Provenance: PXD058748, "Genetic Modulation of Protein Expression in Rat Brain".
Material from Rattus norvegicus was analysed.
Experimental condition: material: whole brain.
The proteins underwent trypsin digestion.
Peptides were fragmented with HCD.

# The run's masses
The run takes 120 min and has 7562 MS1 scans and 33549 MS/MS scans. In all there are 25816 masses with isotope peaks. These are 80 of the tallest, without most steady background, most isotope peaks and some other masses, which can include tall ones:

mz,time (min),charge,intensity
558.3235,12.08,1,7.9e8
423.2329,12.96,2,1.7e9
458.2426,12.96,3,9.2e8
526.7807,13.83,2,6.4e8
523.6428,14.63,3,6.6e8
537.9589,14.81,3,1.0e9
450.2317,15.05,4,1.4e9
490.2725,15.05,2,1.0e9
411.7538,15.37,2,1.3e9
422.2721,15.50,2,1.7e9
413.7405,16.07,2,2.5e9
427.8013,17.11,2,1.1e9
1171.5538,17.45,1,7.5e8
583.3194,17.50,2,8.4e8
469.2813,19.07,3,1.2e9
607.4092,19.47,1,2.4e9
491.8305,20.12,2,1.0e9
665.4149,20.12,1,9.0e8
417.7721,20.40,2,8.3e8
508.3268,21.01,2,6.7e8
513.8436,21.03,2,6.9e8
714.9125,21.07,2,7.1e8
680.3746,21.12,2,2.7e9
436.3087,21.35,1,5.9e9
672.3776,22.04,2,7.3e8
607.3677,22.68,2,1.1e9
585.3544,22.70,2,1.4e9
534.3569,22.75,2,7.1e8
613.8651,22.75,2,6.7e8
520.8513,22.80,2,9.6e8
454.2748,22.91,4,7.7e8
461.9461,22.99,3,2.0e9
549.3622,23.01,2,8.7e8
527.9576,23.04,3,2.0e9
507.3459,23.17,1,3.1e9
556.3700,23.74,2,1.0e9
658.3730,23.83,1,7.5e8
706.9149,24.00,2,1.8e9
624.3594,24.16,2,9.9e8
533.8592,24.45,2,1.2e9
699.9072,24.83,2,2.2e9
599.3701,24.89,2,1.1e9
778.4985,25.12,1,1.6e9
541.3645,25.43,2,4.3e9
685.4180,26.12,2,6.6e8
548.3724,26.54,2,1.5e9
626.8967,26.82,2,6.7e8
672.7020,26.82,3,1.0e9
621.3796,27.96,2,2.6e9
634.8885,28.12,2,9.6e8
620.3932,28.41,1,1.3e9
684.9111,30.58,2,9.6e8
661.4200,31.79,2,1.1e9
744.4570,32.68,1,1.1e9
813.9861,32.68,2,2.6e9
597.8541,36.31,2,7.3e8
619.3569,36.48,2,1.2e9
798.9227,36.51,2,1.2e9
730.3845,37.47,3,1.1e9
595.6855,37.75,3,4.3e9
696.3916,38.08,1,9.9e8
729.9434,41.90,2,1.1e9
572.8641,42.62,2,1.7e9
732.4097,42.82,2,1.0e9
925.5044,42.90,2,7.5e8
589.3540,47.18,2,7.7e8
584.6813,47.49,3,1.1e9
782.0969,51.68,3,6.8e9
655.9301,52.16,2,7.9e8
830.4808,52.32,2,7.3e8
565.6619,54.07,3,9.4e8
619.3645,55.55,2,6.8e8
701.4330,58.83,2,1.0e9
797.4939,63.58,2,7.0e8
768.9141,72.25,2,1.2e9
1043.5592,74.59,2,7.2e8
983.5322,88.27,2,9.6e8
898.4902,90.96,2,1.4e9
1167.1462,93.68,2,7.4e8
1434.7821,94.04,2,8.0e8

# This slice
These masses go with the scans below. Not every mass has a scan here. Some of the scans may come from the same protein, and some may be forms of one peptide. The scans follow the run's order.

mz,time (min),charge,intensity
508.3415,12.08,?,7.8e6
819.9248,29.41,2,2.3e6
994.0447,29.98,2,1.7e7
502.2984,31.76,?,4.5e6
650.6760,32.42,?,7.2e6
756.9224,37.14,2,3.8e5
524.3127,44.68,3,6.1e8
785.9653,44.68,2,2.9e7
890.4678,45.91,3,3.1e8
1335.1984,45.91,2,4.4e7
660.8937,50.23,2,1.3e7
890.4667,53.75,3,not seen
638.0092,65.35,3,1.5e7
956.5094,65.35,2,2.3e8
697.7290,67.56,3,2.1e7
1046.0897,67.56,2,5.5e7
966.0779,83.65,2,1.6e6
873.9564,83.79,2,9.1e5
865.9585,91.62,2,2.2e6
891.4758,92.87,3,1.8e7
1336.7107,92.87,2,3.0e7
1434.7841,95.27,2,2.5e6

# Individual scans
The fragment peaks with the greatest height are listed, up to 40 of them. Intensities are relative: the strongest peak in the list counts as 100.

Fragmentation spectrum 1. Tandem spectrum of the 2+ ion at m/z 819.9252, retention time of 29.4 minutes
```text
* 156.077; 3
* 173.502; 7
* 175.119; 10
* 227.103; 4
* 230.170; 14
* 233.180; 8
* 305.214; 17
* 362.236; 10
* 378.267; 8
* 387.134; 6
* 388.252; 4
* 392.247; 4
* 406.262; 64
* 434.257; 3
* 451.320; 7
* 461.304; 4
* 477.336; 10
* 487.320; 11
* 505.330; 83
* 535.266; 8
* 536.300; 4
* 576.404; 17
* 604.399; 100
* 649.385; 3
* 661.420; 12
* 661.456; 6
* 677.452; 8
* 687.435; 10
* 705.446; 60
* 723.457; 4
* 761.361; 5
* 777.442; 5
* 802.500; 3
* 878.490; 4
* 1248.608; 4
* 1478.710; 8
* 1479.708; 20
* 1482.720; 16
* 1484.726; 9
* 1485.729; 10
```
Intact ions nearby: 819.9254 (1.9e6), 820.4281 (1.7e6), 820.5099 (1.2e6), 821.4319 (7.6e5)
Possible peptides:
#1 [TMTpro]-SSGLQTPEC[Carbamidomethyl]LSR [fairly high, 90%]
Protein: Forkhead box protein K1 (Foxk1, D3ZU55)
What each peak is:
175.119  y1 +R
535.266  y4 +C[Carbamidomethyl]LS
761.361  y6 +PE
392.247  b1 +[TMTpro]-S
536.300  b3 +SG
649.385  b4 +L
777.442  b5 +Q
878.490  b6 +T
305.214  tag ion

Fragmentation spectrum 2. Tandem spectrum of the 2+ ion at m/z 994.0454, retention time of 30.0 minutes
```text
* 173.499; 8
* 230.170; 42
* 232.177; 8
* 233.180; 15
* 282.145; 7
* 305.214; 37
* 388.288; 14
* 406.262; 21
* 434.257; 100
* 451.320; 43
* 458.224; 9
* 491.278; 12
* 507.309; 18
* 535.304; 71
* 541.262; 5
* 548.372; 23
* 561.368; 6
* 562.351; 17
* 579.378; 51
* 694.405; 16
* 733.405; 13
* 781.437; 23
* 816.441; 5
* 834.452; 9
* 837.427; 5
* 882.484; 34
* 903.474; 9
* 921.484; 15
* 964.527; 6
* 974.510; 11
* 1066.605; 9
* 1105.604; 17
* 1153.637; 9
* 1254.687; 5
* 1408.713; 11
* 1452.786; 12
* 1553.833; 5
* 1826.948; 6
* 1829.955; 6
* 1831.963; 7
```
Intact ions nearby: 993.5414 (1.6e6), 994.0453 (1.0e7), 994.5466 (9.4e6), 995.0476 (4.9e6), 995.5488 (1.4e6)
Possible peptides:
#1 [TMTpro]-ETPTTSAITSDQK[TMTpro] [high, 99%]
Protein: Protein FAM234B (Fam234b, D3ZWJ9)
What each peak is:
451.320  y1 +K[TMTpro]
579.378  y2 +Q
694.405  y3 +D
781.437  y4 +S
882.484  y5 +T
1066.605  y7 +AI
1153.637  y8 +S
1254.687  y9 +T
1452.786  y11 +PT
1553.833  y12 +T
434.257  b1 +[TMTpro]-E
535.304  b2 +T
733.405  b4 +PT
834.452  b5 +T
921.484  b6 +S
1105.604  b8 +AI
1408.713  b11 +TSD
561.368  y2-H2O
562.351  y2-NH3
816.441  b5-H2O
903.474  b6-H2O
974.510  b7-H2O
406.262  a1
507.309  a2
458.224  int PTTSA
305.214  tag ion

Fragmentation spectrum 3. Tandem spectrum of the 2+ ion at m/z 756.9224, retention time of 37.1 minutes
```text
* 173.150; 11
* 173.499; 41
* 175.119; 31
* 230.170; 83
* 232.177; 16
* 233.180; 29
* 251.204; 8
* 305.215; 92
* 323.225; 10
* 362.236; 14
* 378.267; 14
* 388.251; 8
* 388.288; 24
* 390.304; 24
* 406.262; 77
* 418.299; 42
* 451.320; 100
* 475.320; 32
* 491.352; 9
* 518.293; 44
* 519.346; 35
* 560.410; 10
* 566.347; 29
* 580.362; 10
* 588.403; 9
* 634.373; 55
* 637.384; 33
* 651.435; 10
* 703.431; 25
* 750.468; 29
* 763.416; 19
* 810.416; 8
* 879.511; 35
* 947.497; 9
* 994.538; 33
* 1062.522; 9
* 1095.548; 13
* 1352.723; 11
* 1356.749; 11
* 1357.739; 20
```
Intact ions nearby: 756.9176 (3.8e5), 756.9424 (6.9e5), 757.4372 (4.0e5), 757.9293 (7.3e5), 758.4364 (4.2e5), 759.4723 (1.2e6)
Possible peptides:
#1 [TMTpro]-IGIDEDDK[TMTpro] [high, 99%]
Protein: Bromodomain-containing protein 2 (Brd2, Q6MGA9)
What each peak is:
451.320  y1 +K[TMTpro]
566.347  y2 +D
810.416  y4 +ED
1095.548  y7 +GID
418.299  b1 +[TMTpro]-I
475.320  b2 +G
588.403  b3 +I
703.431  b4 +D
947.497  b6 +ED
1062.522  b7 +D
390.304  a1
560.410  a3
305.215  tag ion

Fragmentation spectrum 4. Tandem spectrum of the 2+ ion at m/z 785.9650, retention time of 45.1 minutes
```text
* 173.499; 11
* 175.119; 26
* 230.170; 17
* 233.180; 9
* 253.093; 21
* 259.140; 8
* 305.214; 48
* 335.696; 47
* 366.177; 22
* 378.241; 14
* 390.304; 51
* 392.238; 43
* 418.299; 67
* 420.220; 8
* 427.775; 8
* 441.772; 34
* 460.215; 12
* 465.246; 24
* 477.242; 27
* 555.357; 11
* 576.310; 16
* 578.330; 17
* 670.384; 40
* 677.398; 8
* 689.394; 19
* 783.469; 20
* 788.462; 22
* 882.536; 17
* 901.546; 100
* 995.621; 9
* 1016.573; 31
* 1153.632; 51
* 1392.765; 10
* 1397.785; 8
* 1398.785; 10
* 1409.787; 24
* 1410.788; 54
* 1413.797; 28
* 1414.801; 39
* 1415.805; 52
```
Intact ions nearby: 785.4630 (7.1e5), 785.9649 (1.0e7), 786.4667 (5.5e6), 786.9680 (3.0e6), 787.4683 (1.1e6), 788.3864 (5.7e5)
Possible peptides:
#1 [TMTpro]-IHDIVLVGGSTR [medium, 70%]
#2 [TMTpro]-IHDLVLVGGSTR [very low, 30%]
Leucine and isoleucine cannot be told apart here.
Protein: Heat shock cognate 71 kDa protein (Hspa8, P63018) (or a close relative)
What each peak is, assuming the first:
175.119  y1 +R
420.220  y4 +GST
477.242  y5 +G
576.310  y6 +V
689.394  y7 +L
788.462  y8 +V
901.546  y9 +I
1016.573  y10 +D
1153.632  y11 +H
418.299  b1 +[TMTpro]-I
555.357  b2 +H
670.384  b3 +D
783.469  b4 +I
882.536  b5 +V
995.621  b6 +L
259.140  y2-NH3
460.215  y5-NH3
390.304  a1
253.093  int HD
366.177  int HDI
465.246  int HDIV
305.214  tag ion

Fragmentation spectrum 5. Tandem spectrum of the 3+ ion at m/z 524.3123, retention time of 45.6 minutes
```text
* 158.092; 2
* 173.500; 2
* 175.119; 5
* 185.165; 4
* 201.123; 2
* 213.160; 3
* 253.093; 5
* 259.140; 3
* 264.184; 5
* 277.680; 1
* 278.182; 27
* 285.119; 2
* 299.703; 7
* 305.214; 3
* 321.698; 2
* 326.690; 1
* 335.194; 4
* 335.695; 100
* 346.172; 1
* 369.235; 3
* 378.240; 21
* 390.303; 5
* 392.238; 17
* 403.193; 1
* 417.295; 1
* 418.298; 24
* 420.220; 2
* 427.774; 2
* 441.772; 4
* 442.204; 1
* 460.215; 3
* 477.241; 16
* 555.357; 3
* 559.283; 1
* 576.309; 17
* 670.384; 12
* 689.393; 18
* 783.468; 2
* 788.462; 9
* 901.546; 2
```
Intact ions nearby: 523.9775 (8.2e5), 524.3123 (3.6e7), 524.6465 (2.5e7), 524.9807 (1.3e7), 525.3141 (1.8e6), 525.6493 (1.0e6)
Possible peptides:
#1 [TMTpro]-IHDIVLVGGSTR [medium, 70%]
#2 [TMTpro]-IHDLVLVGGSTR [very low, 30%]
Leucine and isoleucine cannot be told apart here.
Protein: Heat shock cognate 71 kDa protein (Hspa8, P63018) (or a close relative)
What each peak is, assuming the first:
175.119  y1 +R
420.220  y4 +GST
477.241  y5 +G
576.309  y6 +V
689.393  y7 +L
788.462  y8 +V
901.546  y9 +I
418.298  b1 +[TMTpro]-I
555.357  b2 +H
278.182  b2²⁺
670.384  b3 +D
335.695  b3²⁺
783.468  b4 +I
392.238  b4²⁺
441.772  b5²⁺ +V
158.092  y1-NH3
259.140  y2-NH3
346.172  y3-NH3
403.193  y4-NH3
460.215  y5-NH3
559.283  y6-NH3
326.690  b3-H2O²⁺
390.303  a1
185.165  int IV-CO
213.160  int IV
253.093  int HD
305.214  tag ion

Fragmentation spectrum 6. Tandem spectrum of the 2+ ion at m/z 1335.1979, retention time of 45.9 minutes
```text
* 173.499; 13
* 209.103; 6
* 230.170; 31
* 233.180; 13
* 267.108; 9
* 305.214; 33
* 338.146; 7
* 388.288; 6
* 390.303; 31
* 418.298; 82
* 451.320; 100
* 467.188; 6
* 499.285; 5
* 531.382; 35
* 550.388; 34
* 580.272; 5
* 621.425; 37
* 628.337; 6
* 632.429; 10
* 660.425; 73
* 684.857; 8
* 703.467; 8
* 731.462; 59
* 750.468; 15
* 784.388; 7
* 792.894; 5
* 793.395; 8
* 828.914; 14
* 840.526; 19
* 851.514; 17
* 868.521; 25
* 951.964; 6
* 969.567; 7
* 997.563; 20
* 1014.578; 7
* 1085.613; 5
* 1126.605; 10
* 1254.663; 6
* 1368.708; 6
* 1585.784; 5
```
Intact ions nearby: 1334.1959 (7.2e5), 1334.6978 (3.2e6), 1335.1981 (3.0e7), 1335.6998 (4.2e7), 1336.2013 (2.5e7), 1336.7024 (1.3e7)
Possible peptides:
#1 [TMTpro]-LLEAHEEQNSEAYTEAVK[TMTpro] [high, 99%]
Protein: Beta-soluble NSF attachment protein (Napb, P85969)
What each peak is:
451.320  y1 +K[TMTpro]
550.388  y2 +V
621.425  y3 +A
750.468  y4 +E
851.514  y5 +T
1014.578  y6 +Y
1085.613  y7 +A
418.298  b1 +[TMTpro]-L
531.382  b2 +L
660.425  b3 +E
731.462  b4 +A
868.521  b5 +H
997.563  b6 +E
1126.605  b7 +E
1254.663  b8 +Q
1368.708  b9 +N
684.857  b9²⁺
792.894  b11²⁺ +SE
784.388  b11-NH3²⁺
951.964  b14-NH3²⁺
390.303  a1
632.429  a3
703.467  a4
840.526  a5
969.567  a6
209.103  int AH
267.108  int HE
338.146  int EAH
467.188  int EAHE
305.214  tag ion
793.395  b11²⁺+i

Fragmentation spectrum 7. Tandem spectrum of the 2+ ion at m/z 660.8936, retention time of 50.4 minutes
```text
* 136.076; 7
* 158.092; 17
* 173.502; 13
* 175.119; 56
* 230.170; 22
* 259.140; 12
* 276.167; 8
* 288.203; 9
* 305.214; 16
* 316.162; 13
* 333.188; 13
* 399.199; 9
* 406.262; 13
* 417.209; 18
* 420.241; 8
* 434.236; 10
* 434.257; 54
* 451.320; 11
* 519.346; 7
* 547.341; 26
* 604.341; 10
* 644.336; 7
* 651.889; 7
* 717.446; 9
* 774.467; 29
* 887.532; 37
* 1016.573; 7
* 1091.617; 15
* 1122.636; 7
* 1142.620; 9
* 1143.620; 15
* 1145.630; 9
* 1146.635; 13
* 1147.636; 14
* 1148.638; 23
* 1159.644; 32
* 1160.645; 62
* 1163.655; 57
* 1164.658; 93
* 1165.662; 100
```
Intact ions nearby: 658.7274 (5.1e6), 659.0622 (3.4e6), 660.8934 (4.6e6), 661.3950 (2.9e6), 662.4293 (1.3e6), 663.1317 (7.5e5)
Possible peptides:
#1 [TMTpro]-EILGGLTGTR [high, 99%]
Protein: Far upstream element binding protein 3 (Fubp3, G3V829)
What each peak is:
175.119  y1 +R
276.167  y2 +T
333.188  y3 +G
434.236  y4 +T
604.341  y6 +GL
887.532  y9 +ILG
434.257  b1 +[TMTpro]-E
547.341  b2 +I
717.446  b4 +LG
774.467  b5 +G
158.092  y1-NH3
259.140  y2-NH3
316.162  y3-NH3
417.209  y4-NH3
644.336  y7-NH3
406.262  a1
519.346  a2
651.889  precursor-H2O²⁺
305.214  tag ion

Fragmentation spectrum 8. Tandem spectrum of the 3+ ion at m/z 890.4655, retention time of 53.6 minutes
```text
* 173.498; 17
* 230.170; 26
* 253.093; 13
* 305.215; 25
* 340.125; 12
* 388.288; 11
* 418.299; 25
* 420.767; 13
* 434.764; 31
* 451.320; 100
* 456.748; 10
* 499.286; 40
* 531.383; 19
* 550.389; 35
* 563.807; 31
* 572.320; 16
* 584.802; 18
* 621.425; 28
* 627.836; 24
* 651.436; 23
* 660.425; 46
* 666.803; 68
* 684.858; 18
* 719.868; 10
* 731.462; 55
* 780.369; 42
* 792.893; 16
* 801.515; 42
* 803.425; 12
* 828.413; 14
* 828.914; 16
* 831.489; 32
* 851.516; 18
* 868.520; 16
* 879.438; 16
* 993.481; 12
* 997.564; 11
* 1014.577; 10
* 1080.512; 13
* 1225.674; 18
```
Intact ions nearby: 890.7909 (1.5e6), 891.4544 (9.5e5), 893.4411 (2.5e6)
Same neutral mass as scan 6, in a different charge state, but 8 min later. Shared peaks include that scan's b6, b9²⁺, b11²⁺, y1, y2, y3, y5 and y6.
Possible peptides:
#1 [TMTpro]-LLEAHEEQNSEAYTEAVK[TMTpro] [high, 99%]
Protein: Beta-soluble NSF attachment protein (Napb, P85969)
What each peak is:
451.320  y1 +K[TMTpro]
550.389  y2 +V
621.425  y3 +A
851.516  y5 +TE
1014.577  y6 +Y
418.299  b1 +[TMTpro]-L
531.383  b2 +L
660.425  b3 +E
731.462  b4 +A
868.520  b5 +H
434.764  b5²⁺
997.564  b6 +E
499.286  b6²⁺
563.807  b7²⁺ +E
627.836  b8²⁺ +Q
684.858  b9²⁺ +N
792.893  b11²⁺ +SE
828.413  b12²⁺ +A
305.215  tag ion
828.914  b12²⁺+i

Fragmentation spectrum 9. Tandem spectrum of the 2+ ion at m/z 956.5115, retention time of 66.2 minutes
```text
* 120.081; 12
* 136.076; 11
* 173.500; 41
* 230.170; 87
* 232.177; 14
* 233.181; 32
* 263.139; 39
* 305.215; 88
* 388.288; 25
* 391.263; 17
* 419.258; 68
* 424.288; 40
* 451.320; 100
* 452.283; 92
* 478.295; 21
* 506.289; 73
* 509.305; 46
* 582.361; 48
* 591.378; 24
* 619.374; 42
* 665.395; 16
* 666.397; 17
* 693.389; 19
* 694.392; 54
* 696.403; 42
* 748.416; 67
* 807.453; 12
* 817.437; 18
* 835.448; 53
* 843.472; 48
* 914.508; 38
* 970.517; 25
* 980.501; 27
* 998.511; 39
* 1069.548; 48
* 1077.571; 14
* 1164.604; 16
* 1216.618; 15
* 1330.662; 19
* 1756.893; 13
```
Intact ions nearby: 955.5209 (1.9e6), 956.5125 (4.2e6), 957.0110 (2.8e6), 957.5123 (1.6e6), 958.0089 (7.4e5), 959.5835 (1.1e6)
Possible peptides:
#1 [TMTpro]-NSLESYAFNMK[TMTpro] [high, 99%]
Protein: Heat shock cognate 71 kDa protein (Hspa8, P63018)
What each peak is:
451.320  y1 +K[TMTpro]
582.361  y2 +M
696.403  y3 +N
843.472  y4 +F
914.508  y5 +A
1077.571  y6 +Y
1164.604  y7 +S
419.258  b1 +[TMTpro]-N
506.289  b2 +S
619.374  b3 +L
748.416  b4 +E
835.448  b5 +S
998.511  b6 +Y
1069.548  b7 +A
1216.618  b8 +F
1330.662  b9 +N
817.437  b5-H2O
980.501  b6-H2O
391.263  a1
478.295  a2
591.378  a3
807.453  a5
970.517  a6
120.081  immonium F
136.076  immonium Y
305.215  tag ion

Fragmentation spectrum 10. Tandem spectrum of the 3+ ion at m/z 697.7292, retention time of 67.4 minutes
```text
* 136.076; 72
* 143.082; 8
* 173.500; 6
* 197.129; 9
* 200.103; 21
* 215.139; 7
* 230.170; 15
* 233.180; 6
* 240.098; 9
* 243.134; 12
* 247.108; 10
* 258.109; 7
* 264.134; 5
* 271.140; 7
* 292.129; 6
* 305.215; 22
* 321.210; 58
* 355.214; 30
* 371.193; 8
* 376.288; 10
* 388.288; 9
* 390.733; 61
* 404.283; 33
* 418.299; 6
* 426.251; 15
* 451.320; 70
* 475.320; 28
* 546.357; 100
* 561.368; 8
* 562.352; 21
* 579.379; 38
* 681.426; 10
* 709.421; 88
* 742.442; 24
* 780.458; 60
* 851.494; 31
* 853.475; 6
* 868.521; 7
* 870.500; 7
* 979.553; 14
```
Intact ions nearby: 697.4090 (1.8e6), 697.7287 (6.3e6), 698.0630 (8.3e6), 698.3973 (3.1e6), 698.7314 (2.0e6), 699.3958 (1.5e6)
Possible peptides:
#1 [TMTpro]-VAAYAAQLEQYQK[TMTpro] [high, 99%]
Protein: Beta-soluble NSF attachment protein (Napb, P85969)
What each peak is:
451.320  y1 +K[TMTpro]
579.379  y2 +Q
742.442  y3 +Y
870.500  y4 +Q
404.283  b1 +[TMTpro]-V
475.320  b2 +A
546.357  b3 +A
709.421  b4 +Y
780.458  b5 +A
851.494  b6 +A
979.553  b7 +Q
561.368  y2-H2O
562.352  y2-NH3
853.475  y4-NH3
376.288  a1
681.426  a4
143.082  int AA
200.103  int AQ
215.139  int LE-CO
240.098  int EQ-H2O
243.134  int LE
258.109  int EQ
264.134  int QY-CO
271.140  int AAQ
292.129  int QY
371.193  int QLE
136.076  immonium Y
305.215  tag ion

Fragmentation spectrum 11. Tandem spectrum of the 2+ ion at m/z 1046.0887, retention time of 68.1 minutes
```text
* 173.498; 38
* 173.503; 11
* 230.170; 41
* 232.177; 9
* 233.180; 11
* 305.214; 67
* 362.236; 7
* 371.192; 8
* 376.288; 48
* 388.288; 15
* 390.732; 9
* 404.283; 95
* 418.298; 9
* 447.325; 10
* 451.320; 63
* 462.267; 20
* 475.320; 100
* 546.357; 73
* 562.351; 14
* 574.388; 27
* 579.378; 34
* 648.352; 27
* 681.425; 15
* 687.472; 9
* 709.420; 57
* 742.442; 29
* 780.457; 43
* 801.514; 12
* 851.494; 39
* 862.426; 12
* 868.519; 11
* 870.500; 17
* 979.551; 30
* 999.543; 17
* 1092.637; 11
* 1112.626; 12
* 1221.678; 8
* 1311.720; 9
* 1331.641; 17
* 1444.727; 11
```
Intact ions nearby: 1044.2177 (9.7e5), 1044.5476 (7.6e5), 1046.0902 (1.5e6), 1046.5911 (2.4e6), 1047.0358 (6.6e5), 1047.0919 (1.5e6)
The same neutral mass as scan 10, in a different charge state. The peaks in common include that scan's b4, b5, b6, b7, y1, y2, y3 and y4.
Possible peptides:
#1 [TMTpro]-VAAYAAQLEQYQK[TMTpro] [high, 99%]
Protein: Beta-soluble NSF attachment protein (Napb, P85969)
What each peak is:
451.320  y1 +K[TMTpro]
579.378  y2 +Q
742.442  y3 +Y
870.500  y4 +Q
999.543  y5 +E
1112.626  y6 +L
1311.720  y8 +AQ
404.283  b1 +[TMTpro]-V
475.320  b2 +A
546.357  b3 +A
709.420  b4 +Y
780.457  b5 +A
851.494  b6 +A
979.551  b7 +Q
1092.637  b8 +L
1221.678  b9 +E
562.351  y2-NH3
376.288  a1
447.325  a2
681.425  a4
371.192  int QLE
305.214  tag ion
Probable co-eluting peptide: [TMTpro]-IDDIPGLSDTSPDLSSR (2+, m/z 1046.54): y4 462.267, b3 648.352, y8 862.426, y13 1331.641, y14 1444.727

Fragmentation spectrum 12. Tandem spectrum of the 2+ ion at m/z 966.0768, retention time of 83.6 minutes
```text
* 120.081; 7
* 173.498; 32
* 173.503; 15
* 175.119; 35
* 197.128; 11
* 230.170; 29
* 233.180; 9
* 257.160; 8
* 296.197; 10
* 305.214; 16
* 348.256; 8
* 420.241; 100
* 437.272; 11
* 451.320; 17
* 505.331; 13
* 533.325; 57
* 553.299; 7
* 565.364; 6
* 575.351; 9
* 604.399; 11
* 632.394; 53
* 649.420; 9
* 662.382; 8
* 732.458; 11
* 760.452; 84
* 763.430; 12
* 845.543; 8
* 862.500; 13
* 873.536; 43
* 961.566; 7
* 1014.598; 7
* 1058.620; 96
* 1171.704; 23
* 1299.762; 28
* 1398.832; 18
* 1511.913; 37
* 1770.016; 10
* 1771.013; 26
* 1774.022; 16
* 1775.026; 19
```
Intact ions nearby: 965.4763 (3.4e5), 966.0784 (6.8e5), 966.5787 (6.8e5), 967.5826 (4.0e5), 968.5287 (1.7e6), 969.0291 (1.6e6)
Possible peptides:
#1 [TMTpro]-DLVQLPVVTSSTIVR [high, 99%]
Protein: SEC24 homolog A, COPII coat complex component (Sec24a, D3ZZA8)
What each peak is:
175.119  y1 +R
575.351  y5
662.382  y6 +S
763.430  y7 +T
862.500  y8 +V
961.566  y9 +V
1058.620  y10 +P
1171.704  y11 +L
1299.762  y12 +Q
1398.832  y13 +V
1511.913  y14 +L
420.241  b1 +[TMTpro]-D
533.325  b2 +L
632.394  b3 +V
760.452  b4 +Q
873.536  b5 +L
257.160  y2-NH3
505.331  a2
604.399  a3
732.458  a4
845.543  a5
197.128  int PV
296.197  int PVV
305.214  tag ion

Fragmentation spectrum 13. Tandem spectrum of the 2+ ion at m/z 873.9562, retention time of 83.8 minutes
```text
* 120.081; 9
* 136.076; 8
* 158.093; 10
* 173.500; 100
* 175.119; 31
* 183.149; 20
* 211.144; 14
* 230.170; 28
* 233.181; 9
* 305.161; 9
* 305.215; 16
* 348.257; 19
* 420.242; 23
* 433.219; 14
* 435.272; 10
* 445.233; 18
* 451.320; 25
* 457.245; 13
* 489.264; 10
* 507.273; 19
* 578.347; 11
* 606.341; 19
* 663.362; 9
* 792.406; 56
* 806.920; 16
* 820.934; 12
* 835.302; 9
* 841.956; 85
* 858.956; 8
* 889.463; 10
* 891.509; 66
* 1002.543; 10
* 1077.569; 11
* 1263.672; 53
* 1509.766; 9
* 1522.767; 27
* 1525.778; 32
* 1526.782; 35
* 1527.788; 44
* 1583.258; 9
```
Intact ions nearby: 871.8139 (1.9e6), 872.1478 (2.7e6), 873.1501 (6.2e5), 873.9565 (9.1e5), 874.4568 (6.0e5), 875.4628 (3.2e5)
Possible peptides:
#1 [TMTpro]-DSVGEPLYM[Oxidation]LFR [high, 99%]
Protein: Plexin-B1 (Plxnb1, D3ZDX5)
What each peak is:
175.119  y1 +R
435.272  y3 +LF
420.242  b1 +[TMTpro]-D
507.273  b2 +S
606.341  b3 +V
663.362  b4 +G
792.406  b5 +E
889.463  b6 +P
1002.543  b7 +L
158.093  y1-NH3
305.161  y2-NH3
891.509  y7-CH4SO
1077.569  y9-CH4SO
1263.672  y11-CH4SO
489.264  b2-H2O
578.347  a3
841.956  precursor-CH4SO²⁺
120.081  immonium F
136.076  immonium Y
305.215  tag ion

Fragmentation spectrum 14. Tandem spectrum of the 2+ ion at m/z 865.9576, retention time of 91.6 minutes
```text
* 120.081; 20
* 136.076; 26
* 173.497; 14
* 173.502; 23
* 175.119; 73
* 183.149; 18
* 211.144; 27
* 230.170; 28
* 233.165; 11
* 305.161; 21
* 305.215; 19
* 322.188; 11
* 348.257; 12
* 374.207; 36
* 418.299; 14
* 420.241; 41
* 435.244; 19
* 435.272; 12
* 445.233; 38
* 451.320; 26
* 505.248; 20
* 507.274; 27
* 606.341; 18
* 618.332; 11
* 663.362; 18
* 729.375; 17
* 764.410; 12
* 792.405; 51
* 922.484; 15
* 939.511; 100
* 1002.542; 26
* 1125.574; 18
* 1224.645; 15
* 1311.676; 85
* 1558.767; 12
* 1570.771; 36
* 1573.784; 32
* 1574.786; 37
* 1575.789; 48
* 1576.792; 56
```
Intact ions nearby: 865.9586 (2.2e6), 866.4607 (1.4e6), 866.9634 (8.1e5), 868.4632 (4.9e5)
Against scan 13, this peptide measures about 16.00 Da lighter. The peaks in common include that scan's b1, b2, b3, b4, b5, b7, y1 and y3.
Possible peptides:
#1 [TMTpro]-DSVGEPLYMLFR [high, 99%]
Protein: Plexin-B1 (Plxnb1, D3ZDX5)
What each peak is:
175.119  y1 +R
322.188  y2 +F
435.272  y3 +L
729.375  y5 +YM
939.511  y7 +PL
1125.574  y9 +GE
1224.645  y10 +V
1311.676  y11 +S
420.241  b1 +[TMTpro]-D
507.274  b2 +S
606.341  b3 +V
663.362  b4 +G
792.405  b5 +E
1002.542  b7 +PL
305.161  y2-NH3
922.484  y7-NH3
764.410  a5
183.149  int PL-CO
211.144  int PL
374.207  int PLY
505.248  int PLYM
618.332  int PLYML
120.081  immonium F
136.076  immonium Y
305.215  tag ion

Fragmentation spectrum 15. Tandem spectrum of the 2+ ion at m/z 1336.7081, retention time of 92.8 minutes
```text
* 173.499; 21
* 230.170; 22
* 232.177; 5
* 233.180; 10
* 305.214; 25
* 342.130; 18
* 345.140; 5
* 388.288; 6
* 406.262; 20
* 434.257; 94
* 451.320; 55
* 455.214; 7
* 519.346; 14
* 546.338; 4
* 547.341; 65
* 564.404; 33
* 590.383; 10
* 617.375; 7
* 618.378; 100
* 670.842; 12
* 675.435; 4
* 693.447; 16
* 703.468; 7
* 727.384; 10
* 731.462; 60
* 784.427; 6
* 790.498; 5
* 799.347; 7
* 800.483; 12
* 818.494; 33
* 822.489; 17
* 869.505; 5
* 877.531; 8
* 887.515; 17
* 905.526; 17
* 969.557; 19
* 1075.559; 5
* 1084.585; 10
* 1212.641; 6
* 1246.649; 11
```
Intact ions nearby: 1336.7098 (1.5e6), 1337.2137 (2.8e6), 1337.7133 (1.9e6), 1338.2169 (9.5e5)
Possible peptides:
#1 [TMTpro]-ELALSSPEDLTQDFEELK[TMTpro] [high, 99%]
Protein: Microtubule-associated protein 1A (Map1a, P34926)
What each peak is:
451.320  y1 +K[TMTpro]
564.404  y2 +L
693.447  y3 +E
822.489  y4 +E
969.557  y5 +F
1084.585  y6 +D
1212.641  y7 +Q
434.257  b1 +[TMTpro]-E
547.341  b2 +L
618.378  b3 +A
731.462  b4 +L
818.494  b5 +S
905.526  b6 +S
1246.649  b9 +PED
675.435  y3-H2O
800.483  b5-H2O
887.515  b6-H2O
406.262  a1
519.346  a2
590.383  a3
703.468  a4
790.498  a5
877.531  a6
342.130  int PED
345.140  int TQD
455.214  int PEDL
305.214  tag ion

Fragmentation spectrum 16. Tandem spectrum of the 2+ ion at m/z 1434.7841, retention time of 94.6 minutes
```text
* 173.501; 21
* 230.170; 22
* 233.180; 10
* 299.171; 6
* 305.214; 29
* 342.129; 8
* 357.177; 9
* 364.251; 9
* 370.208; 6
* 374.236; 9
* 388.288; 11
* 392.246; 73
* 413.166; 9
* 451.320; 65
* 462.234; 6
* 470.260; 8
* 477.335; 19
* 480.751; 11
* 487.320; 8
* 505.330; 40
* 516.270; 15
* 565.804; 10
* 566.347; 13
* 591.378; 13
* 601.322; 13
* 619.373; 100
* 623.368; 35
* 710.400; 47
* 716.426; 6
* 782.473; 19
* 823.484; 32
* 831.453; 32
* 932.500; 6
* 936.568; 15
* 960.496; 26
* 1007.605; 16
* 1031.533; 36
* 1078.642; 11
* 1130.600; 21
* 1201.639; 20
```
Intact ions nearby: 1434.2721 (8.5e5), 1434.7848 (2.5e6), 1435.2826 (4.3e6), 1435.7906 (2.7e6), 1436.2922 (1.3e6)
Possible peptides:
#1 [TMTpro]-SINPDEAVAYGAAVQAAILSGDK[TMTpro] [high, 99%]
Protein: Heat shock cognate 71 kDa protein (Hspa8, P63018)
What each peak is:
451.320  y1 +K[TMTpro]
566.347  y2 +D
623.368  y3 +G
710.400  y4 +S
823.484  y5 +L
936.568  y6 +I
1007.605  y7 +A
1078.642  y8 +A
392.246  b1 +[TMTpro]-S
505.330  b2 +I
619.373  b3 +N
716.426  b4 +P
831.453  b5 +D
960.496  b6 +E
1031.533  b7 +A
1130.600  b8 +V
1201.639  b9 +A
487.320  b2-H2O
364.251  a1
477.335  a2
591.378  a3
932.500  a6
299.171  int AVQ
342.129  int PDE
370.208  int AAVQ
413.166  int PDEA
305.214  tag ion

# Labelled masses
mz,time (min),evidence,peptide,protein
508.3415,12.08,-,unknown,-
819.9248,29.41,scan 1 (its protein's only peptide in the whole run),[TMTpro]-SSGLQTPEC[Carbamidomethyl]LSR,Foxk1 (rests on one peptide)
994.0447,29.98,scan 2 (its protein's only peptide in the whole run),[TMTpro]-ETPTTSAITSDQK[TMTpro],Fam234b (rests on one peptide)
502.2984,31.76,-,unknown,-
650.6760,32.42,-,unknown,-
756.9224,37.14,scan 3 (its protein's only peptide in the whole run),[TMTpro]-IGIDEDDK[TMTpro],Brd2 (rests on one peptide)
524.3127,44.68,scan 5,[TMTpro]-IHDIVLVGGSTR (I or L uncertain),Hspa8 (or a close relative)
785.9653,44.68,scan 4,[TMTpro]-IHDIVLVGGSTR (I or L uncertain),Hspa8 (or a close relative)
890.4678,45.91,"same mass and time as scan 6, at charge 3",[TMTpro]-LLEAHEEQNSEAYTEAVK[TMTpro],Napb
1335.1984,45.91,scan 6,[TMTpro]-LLEAHEEQNSEAYTEAVK[TMTpro],Napb
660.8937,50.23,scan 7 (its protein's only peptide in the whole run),[TMTpro]-EILGGLTGTR,Fubp3 (rests on one peptide)
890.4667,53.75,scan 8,[TMTpro]-LLEAHEEQNSEAYTEAVK[TMTpro],Napb
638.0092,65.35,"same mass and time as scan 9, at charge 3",[TMTpro]-NSLESYAFNMK[TMTpro],Hspa8
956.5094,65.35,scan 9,[TMTpro]-NSLESYAFNMK[TMTpro],Hspa8
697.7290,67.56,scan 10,[TMTpro]-VAAYAAQLEQYQK[TMTpro],Napb
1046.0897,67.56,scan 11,[TMTpro]-VAAYAAQLEQYQK[TMTpro],Napb
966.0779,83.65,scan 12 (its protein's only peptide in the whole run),[TMTpro]-DLVQLPVVTSSTIVR,Sec24a (rests on one peptide)
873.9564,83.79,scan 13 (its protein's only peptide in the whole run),[TMTpro]-DSVGEPLYM[Oxidation]LFR,Plxnb1 (rests on one peptide)
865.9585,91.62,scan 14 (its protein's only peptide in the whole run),[TMTpro]-DSVGEPLYMLFR,Plxnb1 (rests on one peptide)
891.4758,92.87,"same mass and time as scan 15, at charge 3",[TMTpro]-ELALSSPEDLTQDFEELK[TMTpro],Map1a
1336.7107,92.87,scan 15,[TMTpro]-ELALSSPEDLTQDFEELK[TMTpro],Map1a
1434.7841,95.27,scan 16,[TMTpro]-SINPDEAVAYGAAVQAAILSGDK[TMTpro],Hspa8

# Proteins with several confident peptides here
- Scans 4, 5, 9 and 16: 3 peptides of Heat shock cognate 71 kDa protein (Hspa8, P63018). These scans cover residues 331-342, 362-384 and 540-550 of its 646 residues. 1 of the peptides could also come from a close relative.
- Scans 6, 8, 10 and 11: 2 peptides of Beta-soluble NSF attachment protein (Napb, P85969). These scans cover residues 167-179 and 246-263 of its 297 residues.